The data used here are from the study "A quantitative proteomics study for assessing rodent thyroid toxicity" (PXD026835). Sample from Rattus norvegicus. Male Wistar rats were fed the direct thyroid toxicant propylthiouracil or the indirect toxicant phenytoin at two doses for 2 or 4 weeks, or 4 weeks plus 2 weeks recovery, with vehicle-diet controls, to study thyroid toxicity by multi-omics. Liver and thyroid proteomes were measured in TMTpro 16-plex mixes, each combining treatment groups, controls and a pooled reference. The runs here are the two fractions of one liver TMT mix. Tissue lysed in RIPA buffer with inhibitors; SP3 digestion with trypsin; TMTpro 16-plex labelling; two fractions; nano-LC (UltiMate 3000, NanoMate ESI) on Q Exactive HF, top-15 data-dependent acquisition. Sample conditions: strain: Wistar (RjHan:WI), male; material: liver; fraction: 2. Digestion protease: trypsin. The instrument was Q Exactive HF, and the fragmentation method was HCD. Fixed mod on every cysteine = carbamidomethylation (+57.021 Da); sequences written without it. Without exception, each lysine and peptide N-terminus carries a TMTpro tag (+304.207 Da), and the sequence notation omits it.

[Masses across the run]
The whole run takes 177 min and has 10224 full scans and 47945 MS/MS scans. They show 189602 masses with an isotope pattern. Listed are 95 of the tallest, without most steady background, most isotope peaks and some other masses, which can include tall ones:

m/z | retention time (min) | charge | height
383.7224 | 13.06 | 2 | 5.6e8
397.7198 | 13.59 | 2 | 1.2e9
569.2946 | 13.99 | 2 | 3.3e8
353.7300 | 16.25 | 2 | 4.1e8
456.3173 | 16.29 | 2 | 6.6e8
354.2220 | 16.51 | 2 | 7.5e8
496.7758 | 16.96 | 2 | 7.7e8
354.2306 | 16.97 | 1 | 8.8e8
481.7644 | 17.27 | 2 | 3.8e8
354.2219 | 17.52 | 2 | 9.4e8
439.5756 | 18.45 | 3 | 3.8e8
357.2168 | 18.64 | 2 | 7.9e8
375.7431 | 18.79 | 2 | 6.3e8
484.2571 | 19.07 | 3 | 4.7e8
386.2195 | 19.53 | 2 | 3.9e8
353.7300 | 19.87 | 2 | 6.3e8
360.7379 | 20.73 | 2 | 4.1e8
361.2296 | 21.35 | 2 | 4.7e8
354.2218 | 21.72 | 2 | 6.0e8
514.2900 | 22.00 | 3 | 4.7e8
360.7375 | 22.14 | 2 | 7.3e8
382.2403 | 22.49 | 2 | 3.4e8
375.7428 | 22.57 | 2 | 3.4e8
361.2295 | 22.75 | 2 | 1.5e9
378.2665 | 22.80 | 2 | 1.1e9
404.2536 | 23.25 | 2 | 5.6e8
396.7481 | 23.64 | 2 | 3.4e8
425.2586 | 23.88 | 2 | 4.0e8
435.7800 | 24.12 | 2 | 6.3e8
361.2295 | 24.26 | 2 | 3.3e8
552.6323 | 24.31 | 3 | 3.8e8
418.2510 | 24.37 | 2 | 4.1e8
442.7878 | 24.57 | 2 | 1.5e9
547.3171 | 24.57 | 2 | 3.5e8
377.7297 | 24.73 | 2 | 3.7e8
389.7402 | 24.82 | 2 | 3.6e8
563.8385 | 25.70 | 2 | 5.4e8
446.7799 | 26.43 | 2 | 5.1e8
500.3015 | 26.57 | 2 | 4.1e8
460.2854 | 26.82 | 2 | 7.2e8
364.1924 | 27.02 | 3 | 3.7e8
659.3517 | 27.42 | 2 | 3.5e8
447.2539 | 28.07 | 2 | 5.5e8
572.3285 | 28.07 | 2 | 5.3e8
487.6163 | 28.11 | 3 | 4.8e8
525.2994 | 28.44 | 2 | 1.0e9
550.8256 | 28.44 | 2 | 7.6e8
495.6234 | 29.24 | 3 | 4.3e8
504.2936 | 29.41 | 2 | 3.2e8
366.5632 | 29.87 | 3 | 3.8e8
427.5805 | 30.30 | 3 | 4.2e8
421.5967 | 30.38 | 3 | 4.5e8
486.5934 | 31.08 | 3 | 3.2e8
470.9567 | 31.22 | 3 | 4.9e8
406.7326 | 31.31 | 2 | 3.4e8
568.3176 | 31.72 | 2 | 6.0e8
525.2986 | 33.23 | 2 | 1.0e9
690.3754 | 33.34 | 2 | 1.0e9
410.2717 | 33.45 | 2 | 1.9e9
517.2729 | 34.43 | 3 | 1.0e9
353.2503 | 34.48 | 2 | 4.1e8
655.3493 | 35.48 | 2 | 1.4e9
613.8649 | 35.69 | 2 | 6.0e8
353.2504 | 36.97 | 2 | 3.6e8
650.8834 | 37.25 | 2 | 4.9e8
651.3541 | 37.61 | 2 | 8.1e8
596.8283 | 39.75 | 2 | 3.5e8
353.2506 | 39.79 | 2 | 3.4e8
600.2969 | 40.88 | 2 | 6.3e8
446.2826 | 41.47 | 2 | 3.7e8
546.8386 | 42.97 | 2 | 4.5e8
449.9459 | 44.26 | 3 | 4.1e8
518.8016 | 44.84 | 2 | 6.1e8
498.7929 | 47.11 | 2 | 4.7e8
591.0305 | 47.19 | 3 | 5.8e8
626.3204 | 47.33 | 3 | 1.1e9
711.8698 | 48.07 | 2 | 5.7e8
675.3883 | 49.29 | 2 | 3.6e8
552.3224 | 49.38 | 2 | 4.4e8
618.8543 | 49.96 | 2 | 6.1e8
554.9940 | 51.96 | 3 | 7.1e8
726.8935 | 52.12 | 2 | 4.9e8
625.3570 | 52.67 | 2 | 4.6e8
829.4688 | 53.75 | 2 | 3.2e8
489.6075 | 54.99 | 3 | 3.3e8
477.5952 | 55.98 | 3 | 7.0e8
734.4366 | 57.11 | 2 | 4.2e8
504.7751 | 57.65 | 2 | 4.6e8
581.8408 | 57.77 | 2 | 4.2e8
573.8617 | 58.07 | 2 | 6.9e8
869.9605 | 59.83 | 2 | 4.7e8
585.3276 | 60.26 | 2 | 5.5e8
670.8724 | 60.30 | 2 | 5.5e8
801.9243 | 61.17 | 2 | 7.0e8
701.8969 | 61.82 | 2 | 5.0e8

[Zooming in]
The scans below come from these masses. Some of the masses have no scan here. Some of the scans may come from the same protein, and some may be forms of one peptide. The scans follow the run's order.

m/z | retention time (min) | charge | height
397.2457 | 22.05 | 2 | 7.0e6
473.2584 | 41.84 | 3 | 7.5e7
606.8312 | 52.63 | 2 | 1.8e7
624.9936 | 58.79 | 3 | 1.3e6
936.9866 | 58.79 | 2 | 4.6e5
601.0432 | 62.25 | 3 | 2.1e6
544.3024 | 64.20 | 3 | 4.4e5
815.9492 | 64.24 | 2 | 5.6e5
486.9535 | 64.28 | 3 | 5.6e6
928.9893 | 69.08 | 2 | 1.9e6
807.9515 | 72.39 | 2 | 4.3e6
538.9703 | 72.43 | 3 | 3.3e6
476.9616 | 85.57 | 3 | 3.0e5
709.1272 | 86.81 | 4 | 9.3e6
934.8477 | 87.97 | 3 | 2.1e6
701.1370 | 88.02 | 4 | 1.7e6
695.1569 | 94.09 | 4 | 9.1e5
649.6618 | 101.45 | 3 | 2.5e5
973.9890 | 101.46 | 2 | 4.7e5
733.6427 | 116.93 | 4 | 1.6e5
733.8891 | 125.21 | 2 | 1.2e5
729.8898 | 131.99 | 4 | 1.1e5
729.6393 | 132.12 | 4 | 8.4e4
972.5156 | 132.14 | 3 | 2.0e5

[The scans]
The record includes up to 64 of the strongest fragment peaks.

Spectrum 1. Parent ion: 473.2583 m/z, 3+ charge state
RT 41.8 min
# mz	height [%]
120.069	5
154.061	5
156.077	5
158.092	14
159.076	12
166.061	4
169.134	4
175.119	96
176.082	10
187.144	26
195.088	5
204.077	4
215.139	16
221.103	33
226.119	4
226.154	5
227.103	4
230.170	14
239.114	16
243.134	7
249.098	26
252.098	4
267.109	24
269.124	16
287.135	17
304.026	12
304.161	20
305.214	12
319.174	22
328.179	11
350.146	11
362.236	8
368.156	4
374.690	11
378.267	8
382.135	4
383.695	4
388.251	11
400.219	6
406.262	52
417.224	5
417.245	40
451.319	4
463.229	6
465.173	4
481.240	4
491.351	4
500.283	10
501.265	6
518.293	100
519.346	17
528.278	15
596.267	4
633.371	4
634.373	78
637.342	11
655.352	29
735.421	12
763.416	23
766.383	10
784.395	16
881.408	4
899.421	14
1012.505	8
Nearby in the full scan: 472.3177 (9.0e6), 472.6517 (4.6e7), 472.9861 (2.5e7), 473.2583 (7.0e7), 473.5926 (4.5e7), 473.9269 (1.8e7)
Possible peptides:
* TLDEHTLER: 0.99
From: Sulfotransferase 1B1 (Sult1b1, P52847)
Assigned peaks: y1-NH3 = 158.092, y1 = 175.119, int TL-CO = 187.144, int TL = 215.139, int HT-H2O = 221.103, int HT = 239.114, int LE = 243.134, int EH-H2O = 249.098, int EH = 267.109, y2-NH3 = 287.135, y2 = 304.161, tag ion = 305.214, y5-H2O++ = 319.174, y5++ = 328.179, int EHT-H2O = 350.146, int EHT = 368.156, a1 = 378.267, int DEH = 382.135, y6-H2O++ = 383.695, y3-NH3 = 400.219, b1 = 406.262, y3 = 417.245, int EHTL = 481.240, a2 = 491.351, y4-H2O = 500.283, b6++ = 501.265, y4 = 518.293, b2 = 519.346, b3 = 634.373, y5-H2O = 637.342, y5 = 655.352, a4 = 735.421, b4 = 763.416, y6-H2O = 766.383, y6 = 784.395, y7-H2O = 881.408, y7 = 899.421, y8 = 1012.505

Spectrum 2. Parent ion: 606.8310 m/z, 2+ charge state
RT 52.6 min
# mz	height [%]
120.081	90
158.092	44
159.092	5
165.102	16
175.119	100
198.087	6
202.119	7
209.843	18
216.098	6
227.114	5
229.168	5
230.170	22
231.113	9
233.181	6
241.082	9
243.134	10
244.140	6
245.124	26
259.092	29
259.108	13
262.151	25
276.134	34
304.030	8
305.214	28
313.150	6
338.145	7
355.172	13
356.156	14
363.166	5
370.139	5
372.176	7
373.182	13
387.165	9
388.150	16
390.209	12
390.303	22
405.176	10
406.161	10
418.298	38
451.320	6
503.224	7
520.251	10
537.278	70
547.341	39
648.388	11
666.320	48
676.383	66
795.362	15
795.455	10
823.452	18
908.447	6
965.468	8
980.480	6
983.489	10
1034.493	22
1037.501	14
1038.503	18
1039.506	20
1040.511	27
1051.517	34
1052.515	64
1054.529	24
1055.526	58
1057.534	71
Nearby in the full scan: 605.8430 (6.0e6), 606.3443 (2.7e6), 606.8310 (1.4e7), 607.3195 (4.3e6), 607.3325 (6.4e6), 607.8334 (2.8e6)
Possible peptides:
* IEEFQSR: 0.99
From: Sulfotransferase 1B1 (Sult1b1, P52847)
Assigned peaks: immonium F = 120.081, y1-NH3 = 158.092, y1 = 175.119, int QS-H2O = 198.087, int QS = 216.098, int EE-H2O = 241.082, y2-H2O = 244.140, y2-NH3 = 245.124, int EE = 259.092, y2 = 262.151, int FQ = 276.134, tag ion = 305.214, int FQS = 363.166, y3-NH3 = 373.182, int EFQ-H2O = 387.165, int EEF-H2O = 388.150, y3 = 390.209, a1 = 390.303, int EFQ = 405.176, int EEF = 406.161, b1 = 418.298, y4-NH3 = 520.251, y4 = 537.278, b2 = 547.341, a3 = 648.388, y5 = 666.320, b3 = 676.383, y6 = 795.362, a4 = 795.455, b4 = 823.452

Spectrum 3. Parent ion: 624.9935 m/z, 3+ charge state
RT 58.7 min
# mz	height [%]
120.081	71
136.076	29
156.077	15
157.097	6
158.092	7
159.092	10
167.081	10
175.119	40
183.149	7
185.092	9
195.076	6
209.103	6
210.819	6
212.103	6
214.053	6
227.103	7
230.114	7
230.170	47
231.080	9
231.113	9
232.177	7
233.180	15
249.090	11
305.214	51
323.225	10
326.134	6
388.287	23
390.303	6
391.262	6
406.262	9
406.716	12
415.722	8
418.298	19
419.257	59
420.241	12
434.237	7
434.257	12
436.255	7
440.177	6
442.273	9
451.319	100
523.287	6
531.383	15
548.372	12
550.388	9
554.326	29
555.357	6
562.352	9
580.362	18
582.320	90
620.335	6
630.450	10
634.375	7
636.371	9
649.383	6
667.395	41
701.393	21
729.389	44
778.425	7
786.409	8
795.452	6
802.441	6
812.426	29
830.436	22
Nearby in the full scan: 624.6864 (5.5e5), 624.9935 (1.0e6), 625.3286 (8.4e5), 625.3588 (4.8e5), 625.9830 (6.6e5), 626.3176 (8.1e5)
Possible peptides:
* NYFTM(ox)TQSEK: 0.99
From: Sulfotransferase 1B1 (Sult1b1, P52847)
Assigned peaks: immonium F = 120.081, immonium Y = 136.076, int TQ-H2O = 212.103, int TQ = 230.114, int TM(ox)-H2O = 231.080, int TM(ox) = 249.090, tag ion = 305.214, a1 = 391.262, b1 = 419.257, y1 = 451.319, a2 = 554.326, y2-H2O = 562.352, y2 = 580.362, b2 = 582.320, y3-H2O = 649.383, y3 = 667.395, a3 = 701.393, b3 = 729.389, y4-NH3 = 778.425, y4 = 795.452, a4 = 802.441, b4-H2O = 812.426, b4 = 830.436

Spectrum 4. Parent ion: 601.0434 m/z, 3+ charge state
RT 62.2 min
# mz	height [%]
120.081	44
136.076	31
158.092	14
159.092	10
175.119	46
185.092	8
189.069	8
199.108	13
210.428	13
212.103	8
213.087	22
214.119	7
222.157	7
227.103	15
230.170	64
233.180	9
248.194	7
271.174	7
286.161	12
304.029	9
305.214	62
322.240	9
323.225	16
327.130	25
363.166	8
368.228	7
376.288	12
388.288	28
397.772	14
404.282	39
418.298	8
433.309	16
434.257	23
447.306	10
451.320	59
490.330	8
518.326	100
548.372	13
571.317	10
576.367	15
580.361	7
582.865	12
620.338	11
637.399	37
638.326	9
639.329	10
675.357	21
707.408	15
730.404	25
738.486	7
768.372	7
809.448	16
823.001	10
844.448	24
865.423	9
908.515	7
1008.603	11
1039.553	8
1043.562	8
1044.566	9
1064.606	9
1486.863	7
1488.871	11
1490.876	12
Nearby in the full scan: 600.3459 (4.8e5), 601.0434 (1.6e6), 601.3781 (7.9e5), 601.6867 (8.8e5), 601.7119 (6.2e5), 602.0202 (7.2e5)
Possible peptides:
* KGVVGDWK: 0.99
From: Sulfotransferase 1B1 (Sult1b1, P52847)
Assigned peaks: immonium W = 159.092, tag ion = 305.214, b2++ = 397.772, y1-H2O = 433.309, b3++ = 447.306, y1 = 451.320, b6++ = 582.865, y2 = 637.399, y4 = 809.448, y5 = 908.515, y7 = 1064.606

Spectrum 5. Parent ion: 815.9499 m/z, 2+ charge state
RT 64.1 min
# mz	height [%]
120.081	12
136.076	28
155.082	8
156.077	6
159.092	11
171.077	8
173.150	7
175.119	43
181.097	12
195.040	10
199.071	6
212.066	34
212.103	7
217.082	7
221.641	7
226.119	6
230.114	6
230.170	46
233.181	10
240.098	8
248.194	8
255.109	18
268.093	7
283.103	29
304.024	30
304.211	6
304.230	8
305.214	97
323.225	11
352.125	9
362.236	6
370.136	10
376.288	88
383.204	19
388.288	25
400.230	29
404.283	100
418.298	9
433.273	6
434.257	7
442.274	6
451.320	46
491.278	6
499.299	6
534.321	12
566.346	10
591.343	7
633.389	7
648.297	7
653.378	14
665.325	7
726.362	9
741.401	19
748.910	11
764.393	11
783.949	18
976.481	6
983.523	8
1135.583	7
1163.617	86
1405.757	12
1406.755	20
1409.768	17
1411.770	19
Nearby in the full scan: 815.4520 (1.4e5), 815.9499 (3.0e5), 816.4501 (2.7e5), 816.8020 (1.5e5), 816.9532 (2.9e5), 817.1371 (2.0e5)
Possible peptides:
* VPM(ox)LEQNVPGAR: 0.99
From: Sulfotransferase 1B1 (Sult1b1, P52847)
Assigned peaks: y1 = 175.119, int PGA = 226.119, tag ion = 305.214, a1 = 376.288, y4-NH3 = 383.204, y4 = 400.230, b1 = 404.283, y5 = 499.299, y7 = 741.401, parent-CH4SO++ = 783.949, y9 = 983.523, y11-CH4SO = 1163.617

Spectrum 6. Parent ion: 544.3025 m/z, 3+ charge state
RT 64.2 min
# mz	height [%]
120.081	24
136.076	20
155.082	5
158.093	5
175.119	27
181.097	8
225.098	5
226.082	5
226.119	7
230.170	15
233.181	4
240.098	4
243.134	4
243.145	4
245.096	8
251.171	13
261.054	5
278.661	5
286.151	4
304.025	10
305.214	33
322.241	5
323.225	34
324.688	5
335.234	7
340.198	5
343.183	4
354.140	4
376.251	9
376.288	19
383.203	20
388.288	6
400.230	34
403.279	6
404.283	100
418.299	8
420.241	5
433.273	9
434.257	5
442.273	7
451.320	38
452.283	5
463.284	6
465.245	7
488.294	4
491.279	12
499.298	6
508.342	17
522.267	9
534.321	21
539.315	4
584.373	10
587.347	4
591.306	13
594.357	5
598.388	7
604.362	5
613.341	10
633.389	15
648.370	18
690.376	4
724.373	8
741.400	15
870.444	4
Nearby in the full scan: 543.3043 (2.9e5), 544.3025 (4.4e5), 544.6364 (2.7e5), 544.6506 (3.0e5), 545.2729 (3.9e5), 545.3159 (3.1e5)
The same neutral mass as scan 5, in a different charge state and at about the same time. The peaks in common include that scan's b1, y1, y4, y5 and y7.
Possible peptides:
* VPM(ox)LEQNVPGAR: 0.99
From: Sulfotransferase 1B1 (Sult1b1, P52847)
Assigned peaks: y1-NH3 = 158.093, y1 = 175.119, int PGA = 226.119, y3-NH3 = 286.151, tag ion = 305.214, a1 = 376.288, y4-NH3 = 383.203, y4 = 400.230, b1 = 404.283, y5 = 499.298, b3-CH4SO = 584.373, y6 = 613.341, b3 = 648.370, y7-NH3 = 724.373, y7 = 741.400, y8 = 870.444

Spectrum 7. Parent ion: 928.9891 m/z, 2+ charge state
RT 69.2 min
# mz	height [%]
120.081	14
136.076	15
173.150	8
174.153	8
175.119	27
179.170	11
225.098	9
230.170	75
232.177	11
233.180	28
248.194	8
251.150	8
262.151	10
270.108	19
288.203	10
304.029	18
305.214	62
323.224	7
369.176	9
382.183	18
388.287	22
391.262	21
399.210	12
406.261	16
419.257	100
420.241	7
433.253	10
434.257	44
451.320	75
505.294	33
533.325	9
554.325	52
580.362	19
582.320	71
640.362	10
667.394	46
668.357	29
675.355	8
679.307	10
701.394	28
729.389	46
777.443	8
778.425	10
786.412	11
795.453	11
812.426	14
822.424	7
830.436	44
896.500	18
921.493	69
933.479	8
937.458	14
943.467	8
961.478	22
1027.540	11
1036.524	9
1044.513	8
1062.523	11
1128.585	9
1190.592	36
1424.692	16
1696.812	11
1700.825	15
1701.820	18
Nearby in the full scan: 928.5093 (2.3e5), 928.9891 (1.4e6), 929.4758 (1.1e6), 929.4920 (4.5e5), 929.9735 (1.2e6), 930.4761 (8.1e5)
Relative to scan 3, the neutral mass is about 16.00 Da lighter. The peaks in common include that scan's b1, b2, b3, b4, y1, y2, y3 and y4.
Possible peptides:
* NYFTMTQSEK: 0.99
From: Sulfotransferase 1B1 (Sult1b1, P52847)
Assigned peaks: immonium F = 120.081, immonium Y = 136.076, tag ion = 305.214, a1 = 391.262, b1 = 419.257, y1 = 451.320, a2 = 554.325, y2 = 580.362, b2 = 582.320, y3 = 667.394, a3 = 701.394, b3 = 729.389, y4-H2O = 777.443, y4-NH3 = 778.425, y4 = 795.453, b4-H2O = 812.426, b4 = 830.436, y5 = 896.500, a5 = 933.479, b5-H2O = 943.467, b5 = 961.478, y6 = 1027.540, b6-H2O = 1044.513, b6 = 1062.523, y7 = 1128.585, b7 = 1190.592

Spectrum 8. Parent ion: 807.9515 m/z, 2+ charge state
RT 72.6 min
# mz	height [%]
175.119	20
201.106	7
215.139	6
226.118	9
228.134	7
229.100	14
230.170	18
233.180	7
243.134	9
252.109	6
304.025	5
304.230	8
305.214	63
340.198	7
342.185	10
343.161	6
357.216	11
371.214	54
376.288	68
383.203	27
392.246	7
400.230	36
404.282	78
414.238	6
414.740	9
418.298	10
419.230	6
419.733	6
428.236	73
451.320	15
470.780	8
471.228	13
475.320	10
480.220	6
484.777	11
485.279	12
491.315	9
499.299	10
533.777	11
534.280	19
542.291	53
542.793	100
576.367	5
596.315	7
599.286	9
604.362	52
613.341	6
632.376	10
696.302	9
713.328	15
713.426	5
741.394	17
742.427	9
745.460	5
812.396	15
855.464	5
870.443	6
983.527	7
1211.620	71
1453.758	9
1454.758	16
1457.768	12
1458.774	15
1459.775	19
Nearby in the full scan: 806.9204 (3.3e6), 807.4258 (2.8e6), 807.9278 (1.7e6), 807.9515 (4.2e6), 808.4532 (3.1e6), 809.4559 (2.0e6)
Relative to scan 5, this peptide measures about 16.00 Da lighter. Recurring here: scan 5's b1, y1, y4, y5, y7 and y9.
Possible peptides:
* VPMLEQNVPGAR: 0.99
From: Sulfotransferase 1B1 (Sult1b1, P52847)
Assigned peaks: y1 = 175.119, int PGA = 226.118, tag ion = 305.214, int PML = 342.185, a1 = 376.288, y4-NH3 = 383.203, y4 = 400.230, b1 = 404.282, int PMLE = 471.228, y5 = 499.299, y6-NH3 = 596.315, int PMLEQ = 599.286, y6 = 613.341, b3 = 632.376, int PMLEQN = 713.328, y7 = 741.394, b4 = 745.460, y8 = 870.443, y9 = 983.527, y11 = 1211.620

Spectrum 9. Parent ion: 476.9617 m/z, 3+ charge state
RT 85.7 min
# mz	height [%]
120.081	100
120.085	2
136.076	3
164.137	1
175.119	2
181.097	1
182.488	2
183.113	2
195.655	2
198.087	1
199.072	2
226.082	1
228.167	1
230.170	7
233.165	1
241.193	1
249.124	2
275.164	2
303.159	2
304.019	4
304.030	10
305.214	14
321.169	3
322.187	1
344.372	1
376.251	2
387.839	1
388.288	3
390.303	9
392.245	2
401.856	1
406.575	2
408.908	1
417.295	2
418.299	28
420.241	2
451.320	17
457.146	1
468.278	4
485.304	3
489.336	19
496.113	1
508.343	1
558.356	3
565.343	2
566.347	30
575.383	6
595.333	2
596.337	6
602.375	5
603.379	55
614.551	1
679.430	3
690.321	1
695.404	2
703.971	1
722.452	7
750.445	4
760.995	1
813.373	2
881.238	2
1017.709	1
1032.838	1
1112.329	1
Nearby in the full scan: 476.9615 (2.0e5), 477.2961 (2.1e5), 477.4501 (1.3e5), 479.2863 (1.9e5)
Possible peptides:
* IANFLDK: 0.95
From: Sulfotransferase 1B1 (Sult1b1, P52847)
Assigned peaks: immonium F = 120.081, y2-NH3++ = 275.164, tag ion = 305.214, a1 = 390.303, b1 = 418.299, y1 = 451.320, b2 = 489.336, y2 = 566.347, a3 = 575.383, b3 = 603.379, y3 = 679.430, a4 = 722.452, b4 = 750.445

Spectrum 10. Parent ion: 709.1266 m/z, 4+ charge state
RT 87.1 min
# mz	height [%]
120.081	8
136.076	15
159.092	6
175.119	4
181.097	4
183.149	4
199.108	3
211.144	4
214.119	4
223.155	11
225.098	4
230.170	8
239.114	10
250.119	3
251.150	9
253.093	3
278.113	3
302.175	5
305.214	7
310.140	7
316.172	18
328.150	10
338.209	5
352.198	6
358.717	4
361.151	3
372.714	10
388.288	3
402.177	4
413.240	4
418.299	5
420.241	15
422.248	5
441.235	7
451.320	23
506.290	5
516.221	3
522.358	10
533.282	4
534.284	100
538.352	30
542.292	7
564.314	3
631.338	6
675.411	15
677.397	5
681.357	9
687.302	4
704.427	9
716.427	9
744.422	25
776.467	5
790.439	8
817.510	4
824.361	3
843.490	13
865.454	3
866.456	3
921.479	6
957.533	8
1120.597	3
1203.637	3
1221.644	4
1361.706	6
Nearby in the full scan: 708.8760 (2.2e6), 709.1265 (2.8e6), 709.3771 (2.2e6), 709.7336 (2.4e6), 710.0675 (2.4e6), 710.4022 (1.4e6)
Possible peptides:
* DNPLVNYTHLPTEIMDHSK selected as M+1: 0.99
From: Sulfotransferase 1B1 (Sult1b1, P52847)
Assigned peaks: immonium Y = 136.076, int PT-H2O = 181.097, int PL-CO = 183.149, int PT = 199.108, int PL = 211.144, int VN = 214.119, int HL-CO = 223.155, int HS = 225.098, int TH = 239.114, int NY-CO = 250.119, int HL = 251.150, int DH = 253.093, int NY = 278.113, tag ion = 305.214, int PTE-H2O = 310.140, int PTE = 328.150, y3++ = 338.209, int THL = 352.198, int YTH = 402.177, b1 = 420.241, int LPTE = 441.235, y1 = 451.320, a2 = 506.290, int NYTH = 516.221, b2 = 534.284, y2 = 538.352, b3 = 631.338, y3 = 675.411, y9++ = 681.357, int PTEIMD = 687.302, a4 = 716.427, b4 = 744.422, y4 = 790.439, b5 = 843.490, y5 = 921.479, b6 = 957.533, b7 = 1120.597, b8-H2O = 1203.637, b8 = 1221.644, y9 = 1361.706

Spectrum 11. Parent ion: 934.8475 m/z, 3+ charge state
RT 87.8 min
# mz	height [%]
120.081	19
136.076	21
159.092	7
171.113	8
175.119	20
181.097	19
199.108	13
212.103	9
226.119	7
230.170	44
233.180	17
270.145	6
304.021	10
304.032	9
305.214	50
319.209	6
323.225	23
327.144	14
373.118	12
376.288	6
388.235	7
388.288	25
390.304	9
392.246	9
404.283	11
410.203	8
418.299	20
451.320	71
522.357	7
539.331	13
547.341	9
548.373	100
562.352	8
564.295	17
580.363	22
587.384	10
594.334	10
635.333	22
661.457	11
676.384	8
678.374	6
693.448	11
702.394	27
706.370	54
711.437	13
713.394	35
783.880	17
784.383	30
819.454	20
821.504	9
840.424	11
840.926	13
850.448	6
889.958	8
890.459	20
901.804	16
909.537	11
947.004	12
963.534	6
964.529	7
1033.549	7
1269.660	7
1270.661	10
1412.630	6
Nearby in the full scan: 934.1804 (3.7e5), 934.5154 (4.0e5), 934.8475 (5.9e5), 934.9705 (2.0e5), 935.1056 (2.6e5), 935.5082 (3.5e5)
Possible peptides:
* IEEFQSRPCDIVIPTYPK selected as M+2: 0.99
From: Sulfotransferase 1B1 (Sult1b1, P52847)
Assigned peaks: immonium F = 120.081, immonium Y = 136.076, tag ion = 305.214, int PCD = 373.118, a1 = 390.304, b1 = 418.299, y1 = 451.320, b2 = 547.341, y2 = 548.373, b3 = 676.384, y3 = 711.437, b10++ = 783.880, b10++ iso1 = 784.383, b11++ = 840.424, b11++ iso1 = 840.926, b12++ = 889.958, b12++ iso1 = 890.459, y5 = 909.537

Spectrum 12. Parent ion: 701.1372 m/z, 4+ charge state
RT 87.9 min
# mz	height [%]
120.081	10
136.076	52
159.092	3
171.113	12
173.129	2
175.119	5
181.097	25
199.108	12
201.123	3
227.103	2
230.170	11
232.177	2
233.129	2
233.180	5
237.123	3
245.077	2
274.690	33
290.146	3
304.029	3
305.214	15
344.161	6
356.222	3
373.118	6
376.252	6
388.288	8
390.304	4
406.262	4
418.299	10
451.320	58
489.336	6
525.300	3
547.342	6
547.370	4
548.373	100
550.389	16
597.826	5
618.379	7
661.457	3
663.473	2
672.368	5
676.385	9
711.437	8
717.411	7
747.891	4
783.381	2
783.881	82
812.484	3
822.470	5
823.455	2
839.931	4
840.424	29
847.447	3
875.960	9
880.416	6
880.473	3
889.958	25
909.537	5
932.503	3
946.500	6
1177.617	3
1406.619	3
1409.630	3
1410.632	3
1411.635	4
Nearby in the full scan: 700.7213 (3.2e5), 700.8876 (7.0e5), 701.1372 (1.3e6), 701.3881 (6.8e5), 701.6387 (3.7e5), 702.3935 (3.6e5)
Possible peptides:
* IEEFQSRPCDIVIPTYPK selected as M+1: 0.99
From: Sulfotransferase 1B1 (Sult1b1, P52847)
Assigned peaks: immonium F = 120.081, immonium Y = 136.076, int PT-CO = 171.113, int PT-H2O = 181.097, int PT = 199.108, y2++ = 274.690, tag ion = 305.214, y3++ = 356.222, int PCD = 373.118, a1 = 390.304, b1 = 418.299, y1 = 451.320, b2 = 547.342, y2 = 548.373, b7++ = 597.826, b3 = 676.385, y3 = 711.437, b10++ = 783.881, y4 = 812.484, b4 = 823.455, b11++ = 840.424, b12++ = 889.958, y5 = 909.537, b13++ = 946.500, b7-NH3 = 1177.617

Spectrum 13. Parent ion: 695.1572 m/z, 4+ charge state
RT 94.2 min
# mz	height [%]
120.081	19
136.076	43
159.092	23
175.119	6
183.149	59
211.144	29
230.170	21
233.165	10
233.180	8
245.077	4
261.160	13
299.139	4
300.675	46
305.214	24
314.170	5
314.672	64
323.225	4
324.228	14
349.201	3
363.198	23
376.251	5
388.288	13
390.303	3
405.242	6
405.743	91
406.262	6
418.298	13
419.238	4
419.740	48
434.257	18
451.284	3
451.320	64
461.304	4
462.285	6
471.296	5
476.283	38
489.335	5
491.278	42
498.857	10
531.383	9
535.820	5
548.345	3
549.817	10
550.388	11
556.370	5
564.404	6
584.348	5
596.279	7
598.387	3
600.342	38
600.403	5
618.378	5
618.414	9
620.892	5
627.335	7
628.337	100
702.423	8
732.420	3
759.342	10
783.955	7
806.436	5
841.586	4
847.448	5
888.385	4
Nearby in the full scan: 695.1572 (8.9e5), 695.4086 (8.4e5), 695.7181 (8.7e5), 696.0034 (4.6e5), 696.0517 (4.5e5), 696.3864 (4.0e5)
Possible peptides:
* EGHPILFLYYEDLKK: 0.98
From: Sulfotransferase 1B1 (Sult1b1, P52847)
Assigned peaks: immonium F = 120.081, immonium Y = 136.076, int PI-CO = 183.149, int PI = 211.144, int LF-CO = 233.165, int ED = 245.077, int LF = 261.160, tag ion = 305.214, b3++ = 314.672, int PIL = 324.228, b4++ = 363.198, a1 = 406.262, b5++ = 419.740, b1 = 434.257, y1 = 451.320, int PILF = 471.296, b6++ = 476.283, b2 = 491.278, y3++ = 498.857, b7++ = 549.817, y4++ = 556.370, a3 = 600.342, y5++ = 620.892, b3 = 628.337, y6++ = 702.423, y7++ = 783.955

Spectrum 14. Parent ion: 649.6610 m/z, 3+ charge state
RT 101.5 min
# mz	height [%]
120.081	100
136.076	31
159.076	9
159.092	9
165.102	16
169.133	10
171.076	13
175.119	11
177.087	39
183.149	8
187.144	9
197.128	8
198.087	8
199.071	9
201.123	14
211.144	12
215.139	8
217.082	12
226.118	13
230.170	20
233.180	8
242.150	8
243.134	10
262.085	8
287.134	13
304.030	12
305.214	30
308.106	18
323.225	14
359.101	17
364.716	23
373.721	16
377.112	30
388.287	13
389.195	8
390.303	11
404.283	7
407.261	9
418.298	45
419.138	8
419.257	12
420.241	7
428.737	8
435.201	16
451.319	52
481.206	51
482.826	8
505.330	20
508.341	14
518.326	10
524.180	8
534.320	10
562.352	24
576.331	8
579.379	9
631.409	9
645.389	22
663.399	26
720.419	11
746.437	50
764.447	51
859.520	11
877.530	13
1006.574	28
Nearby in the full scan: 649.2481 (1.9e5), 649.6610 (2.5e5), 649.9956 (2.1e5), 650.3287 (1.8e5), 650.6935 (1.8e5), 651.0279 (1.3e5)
Possible peptides:
* LSGTTLEFCTDIQSA: 0.99
From: Sulfotransferase 1B1 (Sult1b1, P52847)
Assigned peaks: immonium F = 120.081, y2-H2O = 159.076, y2 = 177.087, int TL-CO = 187.144, int TL-H2O = 197.128, int TD-H2O = 199.071, int TL = 215.139, int TD = 217.082, int IQ = 242.150, int LE = 243.134, int CT = 262.085, y3-H2O = 287.134, tag ion = 305.214, int FC = 308.106, int CTD-H2O = 359.101, int CTD = 377.112, a1 = 390.303, b1 = 418.298, b2 = 505.330, int FCTD = 524.180, b3 = 562.352, b4-H2O = 645.389, b4 = 663.399, b5-H2O = 746.437, b5 = 764.447, b6-H2O = 859.520, b6 = 877.530, b7 = 1006.574

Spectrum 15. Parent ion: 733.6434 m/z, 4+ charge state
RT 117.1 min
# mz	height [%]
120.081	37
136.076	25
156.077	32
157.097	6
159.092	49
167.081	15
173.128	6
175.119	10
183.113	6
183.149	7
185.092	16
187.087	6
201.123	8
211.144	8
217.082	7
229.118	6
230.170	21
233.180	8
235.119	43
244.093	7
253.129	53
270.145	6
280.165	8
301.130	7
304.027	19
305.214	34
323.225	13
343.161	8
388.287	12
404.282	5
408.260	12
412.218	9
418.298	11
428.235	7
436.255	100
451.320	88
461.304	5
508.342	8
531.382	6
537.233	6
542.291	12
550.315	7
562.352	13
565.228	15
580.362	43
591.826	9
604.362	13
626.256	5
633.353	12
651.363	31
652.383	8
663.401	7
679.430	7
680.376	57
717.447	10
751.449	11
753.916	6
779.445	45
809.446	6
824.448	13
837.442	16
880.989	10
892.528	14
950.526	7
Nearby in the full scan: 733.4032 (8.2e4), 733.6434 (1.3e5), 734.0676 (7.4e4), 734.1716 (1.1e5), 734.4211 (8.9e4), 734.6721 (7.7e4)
Possible peptides:
* SGTTWLSEIVDM(ox)VLNDGNVEK: 0.85
From: Sulfotransferase 1B1 (Sult1b1, P52847)
Assigned peaks: immonium W = 159.092, tag ion = 305.214, int LND = 343.161, y1 = 451.320, b3 = 550.315, y2-H2O = 562.352, y2 = 580.362, b4-H2O = 633.353, b4 = 651.363, y3 = 679.430, a5 = 809.446, b5 = 837.442, b6 = 950.526

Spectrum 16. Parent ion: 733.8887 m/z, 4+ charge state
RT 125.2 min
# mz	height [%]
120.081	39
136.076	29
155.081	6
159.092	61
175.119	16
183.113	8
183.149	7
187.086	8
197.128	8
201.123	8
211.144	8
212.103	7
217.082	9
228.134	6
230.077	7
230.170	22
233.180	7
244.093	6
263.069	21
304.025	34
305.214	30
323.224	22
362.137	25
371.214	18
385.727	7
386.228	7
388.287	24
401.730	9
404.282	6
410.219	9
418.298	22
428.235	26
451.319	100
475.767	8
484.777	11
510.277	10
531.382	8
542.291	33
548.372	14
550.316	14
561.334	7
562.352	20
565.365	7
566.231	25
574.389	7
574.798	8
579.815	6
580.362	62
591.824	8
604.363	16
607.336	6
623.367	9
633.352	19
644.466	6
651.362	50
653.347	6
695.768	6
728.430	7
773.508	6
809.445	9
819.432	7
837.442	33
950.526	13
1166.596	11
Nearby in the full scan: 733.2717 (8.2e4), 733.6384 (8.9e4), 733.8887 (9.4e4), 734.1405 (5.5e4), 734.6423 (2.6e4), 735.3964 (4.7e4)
Possible peptides:
* SGTTWLSEIVDM(ox)VLNDGNVEK selected as M+1: 0.90
From: Sulfotransferase 1B1 (Sult1b1, P52847)
Assigned peaks: immonium W = 159.092, tag ion = 305.214, int VDM(ox) = 362.137, y1 = 451.319, b3 = 550.316, y2-H2O = 562.352, y2 = 580.362, a4 = 623.367, b4-H2O = 633.352, b4 = 651.362, a5 = 809.445, b5-H2O = 819.432, b5 = 837.442, b6 = 950.526, b8 = 1166.596

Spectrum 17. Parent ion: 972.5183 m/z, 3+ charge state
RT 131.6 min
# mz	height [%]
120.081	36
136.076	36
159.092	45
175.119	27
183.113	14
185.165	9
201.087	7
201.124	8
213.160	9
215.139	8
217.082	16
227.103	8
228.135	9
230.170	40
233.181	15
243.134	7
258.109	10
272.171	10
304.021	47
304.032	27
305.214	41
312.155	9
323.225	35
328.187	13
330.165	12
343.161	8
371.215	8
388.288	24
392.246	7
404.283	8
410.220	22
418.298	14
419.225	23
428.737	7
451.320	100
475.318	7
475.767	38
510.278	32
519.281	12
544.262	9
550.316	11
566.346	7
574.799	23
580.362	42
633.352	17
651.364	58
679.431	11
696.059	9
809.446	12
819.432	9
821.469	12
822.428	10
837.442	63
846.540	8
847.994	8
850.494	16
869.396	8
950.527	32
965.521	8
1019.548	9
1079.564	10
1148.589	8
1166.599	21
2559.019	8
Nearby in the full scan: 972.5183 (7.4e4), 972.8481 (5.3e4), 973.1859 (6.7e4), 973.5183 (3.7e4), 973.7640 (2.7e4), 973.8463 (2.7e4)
Against scan 15, this peptide measures about 16.01 Da lighter. Shared peaks include scan 15's b3, b4, b5, b6, y1, y2 and y3.
Possible peptides:
* SGTTWLSEIVDMVLNDGNVEK: 0.99
From: Sulfotransferase 1B1 (Sult1b1, P52847)
Assigned peaks: immonium W = 159.092, tag ion = 305.214, int LSE-H2O = 312.155, int IVD = 328.187, int LSE = 330.165, int LND = 343.161, b1 = 392.246, y1 = 451.320, b3 = 550.316, y2 = 580.362, b4-H2O = 633.352, b4 = 651.364, y3 = 679.431, a5 = 809.446, b5-H2O = 819.432, b5 = 837.442, y5 = 850.494, b6 = 950.527, y6 = 965.521, b7-H2O = 1019.548, y7 = 1079.564, b8-H2O = 1148.589, b8 = 1166.599

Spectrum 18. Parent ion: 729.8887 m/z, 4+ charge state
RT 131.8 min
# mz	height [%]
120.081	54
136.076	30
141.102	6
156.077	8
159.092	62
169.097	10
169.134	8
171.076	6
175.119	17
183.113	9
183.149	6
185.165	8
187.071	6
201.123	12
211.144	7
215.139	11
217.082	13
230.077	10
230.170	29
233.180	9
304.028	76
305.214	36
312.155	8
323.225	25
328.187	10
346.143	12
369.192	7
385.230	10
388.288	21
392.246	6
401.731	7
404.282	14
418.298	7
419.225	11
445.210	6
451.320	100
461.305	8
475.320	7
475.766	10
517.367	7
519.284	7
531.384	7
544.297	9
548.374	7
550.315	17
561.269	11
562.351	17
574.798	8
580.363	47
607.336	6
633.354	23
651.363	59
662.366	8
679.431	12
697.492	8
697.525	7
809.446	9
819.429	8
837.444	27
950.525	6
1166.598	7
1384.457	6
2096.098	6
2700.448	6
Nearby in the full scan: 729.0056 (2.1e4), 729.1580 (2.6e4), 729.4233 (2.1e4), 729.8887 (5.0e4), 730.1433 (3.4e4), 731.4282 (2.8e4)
Possible peptides:
* SGTTWLSEIVDMVLNDGNVEK selected as M+1: 0.90
From: Sulfotransferase 1B1 (Sult1b1, P52847)
Assigned peaks: immonium W = 159.092, tag ion = 305.214, int IVD = 328.187, int VDM = 346.143, b1 = 392.246, int VDMV = 445.210, y1 = 451.320, b3 = 550.315, y2-H2O = 562.351, y2 = 580.363, b4-H2O = 633.354, b4 = 651.363, y3 = 679.431, a5 = 809.446, b5-H2O = 819.429, b5 = 837.444, b6 = 950.525, b8 = 1166.598

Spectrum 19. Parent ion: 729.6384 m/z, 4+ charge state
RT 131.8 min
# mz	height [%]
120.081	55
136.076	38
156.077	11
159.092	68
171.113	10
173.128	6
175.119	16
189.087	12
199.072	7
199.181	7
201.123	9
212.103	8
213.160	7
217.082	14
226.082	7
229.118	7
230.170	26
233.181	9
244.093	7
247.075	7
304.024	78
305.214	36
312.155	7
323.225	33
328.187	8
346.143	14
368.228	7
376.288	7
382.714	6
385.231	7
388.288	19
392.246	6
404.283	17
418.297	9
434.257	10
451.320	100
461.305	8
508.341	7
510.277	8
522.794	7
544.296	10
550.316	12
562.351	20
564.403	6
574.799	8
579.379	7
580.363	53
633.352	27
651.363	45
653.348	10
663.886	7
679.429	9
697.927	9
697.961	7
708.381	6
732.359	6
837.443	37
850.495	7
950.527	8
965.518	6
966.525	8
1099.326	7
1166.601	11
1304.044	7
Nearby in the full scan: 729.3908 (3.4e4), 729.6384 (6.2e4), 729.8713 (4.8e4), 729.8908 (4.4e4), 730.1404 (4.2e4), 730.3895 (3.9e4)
The same neutral mass as scan 17, at another charge and at about the same time. Shared peaks include scan 17's b5, b6, b8, y1, y2, y3, y5 and y6.
Possible peptides:
* SGTTWLSEIVDMVLNDGNVEK: 0.99
From: Sulfotransferase 1B1 (Sult1b1, P52847)
Assigned peaks: immonium W = 159.092, tag ion = 305.214, int IVD = 328.187, int VDM = 346.143, b1 = 392.246, y1 = 451.320, b3 = 550.316, y2-H2O = 562.351, y2 = 580.363, b4-H2O = 633.352, b4 = 651.363, y3 = 679.429, b5 = 837.443, y5 = 850.495, b6 = 950.527, y6 = 965.518, y6 iso1 = 966.525, b8 = 1166.601

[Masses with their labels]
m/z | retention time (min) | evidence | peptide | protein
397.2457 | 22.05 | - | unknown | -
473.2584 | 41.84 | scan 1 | TLDEHTLER | Sult1b1
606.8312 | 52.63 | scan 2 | IEEFQSR | Sult1b1
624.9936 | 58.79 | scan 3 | NYFTM(ox)TQSEK | Sult1b1
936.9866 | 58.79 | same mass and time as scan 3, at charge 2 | NYFTM(ox)TQSEK | Sult1b1
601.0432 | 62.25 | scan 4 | KGVVGDWK | Sult1b1
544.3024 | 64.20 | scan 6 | VPM(ox)LEQNVPGAR | Sult1b1
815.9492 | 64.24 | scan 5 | VPM(ox)LEQNVPGAR | Sult1b1
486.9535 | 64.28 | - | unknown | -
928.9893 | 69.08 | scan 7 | NYFTMTQSEK | Sult1b1
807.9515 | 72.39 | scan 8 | VPMLEQNVPGAR | Sult1b1
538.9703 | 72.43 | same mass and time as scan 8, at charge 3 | VPMLEQNVPGAR | Sult1b1
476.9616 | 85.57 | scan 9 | IANFLDK | Sult1b1
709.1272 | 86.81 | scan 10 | DNPLVNYTHLPTEIMDHSK selected as M+1 | Sult1b1
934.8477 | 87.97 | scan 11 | IEEFQSRPCDIVIPTYPK selected as M+2 | Sult1b1
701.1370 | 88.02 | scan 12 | IEEFQSRPCDIVIPTYPK selected as M+1 | Sult1b1
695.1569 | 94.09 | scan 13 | EGHPILFLYYEDLKK | Sult1b1
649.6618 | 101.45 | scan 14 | LSGTTLEFCTDIQSA | Sult1b1
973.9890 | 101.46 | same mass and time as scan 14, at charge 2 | LSGTTLEFCTDIQSA | Sult1b1
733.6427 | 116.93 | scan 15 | SGTTWLSEIVDM(ox)VLNDGNVEK | Sult1b1
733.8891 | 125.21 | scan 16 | SGTTWLSEIVDM(ox)VLNDGNVEK selected as M+1 | Sult1b1
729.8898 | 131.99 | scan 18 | SGTTWLSEIVDMVLNDGNVEK selected as M+1 | Sult1b1
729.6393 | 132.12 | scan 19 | SGTTWLSEIVDMVLNDGNVEK | Sult1b1
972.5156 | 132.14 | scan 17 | SGTTWLSEIVDMVLNDGNVEK | Sult1b1

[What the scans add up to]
- Scans 1, 2, 3, 4, 5, 6, 7, 8, 9, 10, 11, 12, 13, 14, 15, 16, 17, 18 and 19: 11 peptides of Sulfotransferase 1B1 (Sult1b1, P52847). These scans cover residues 31-69, 79-90, 185-199, 208-223, 235-253, 259-276 and 285-299 of its 299 residues.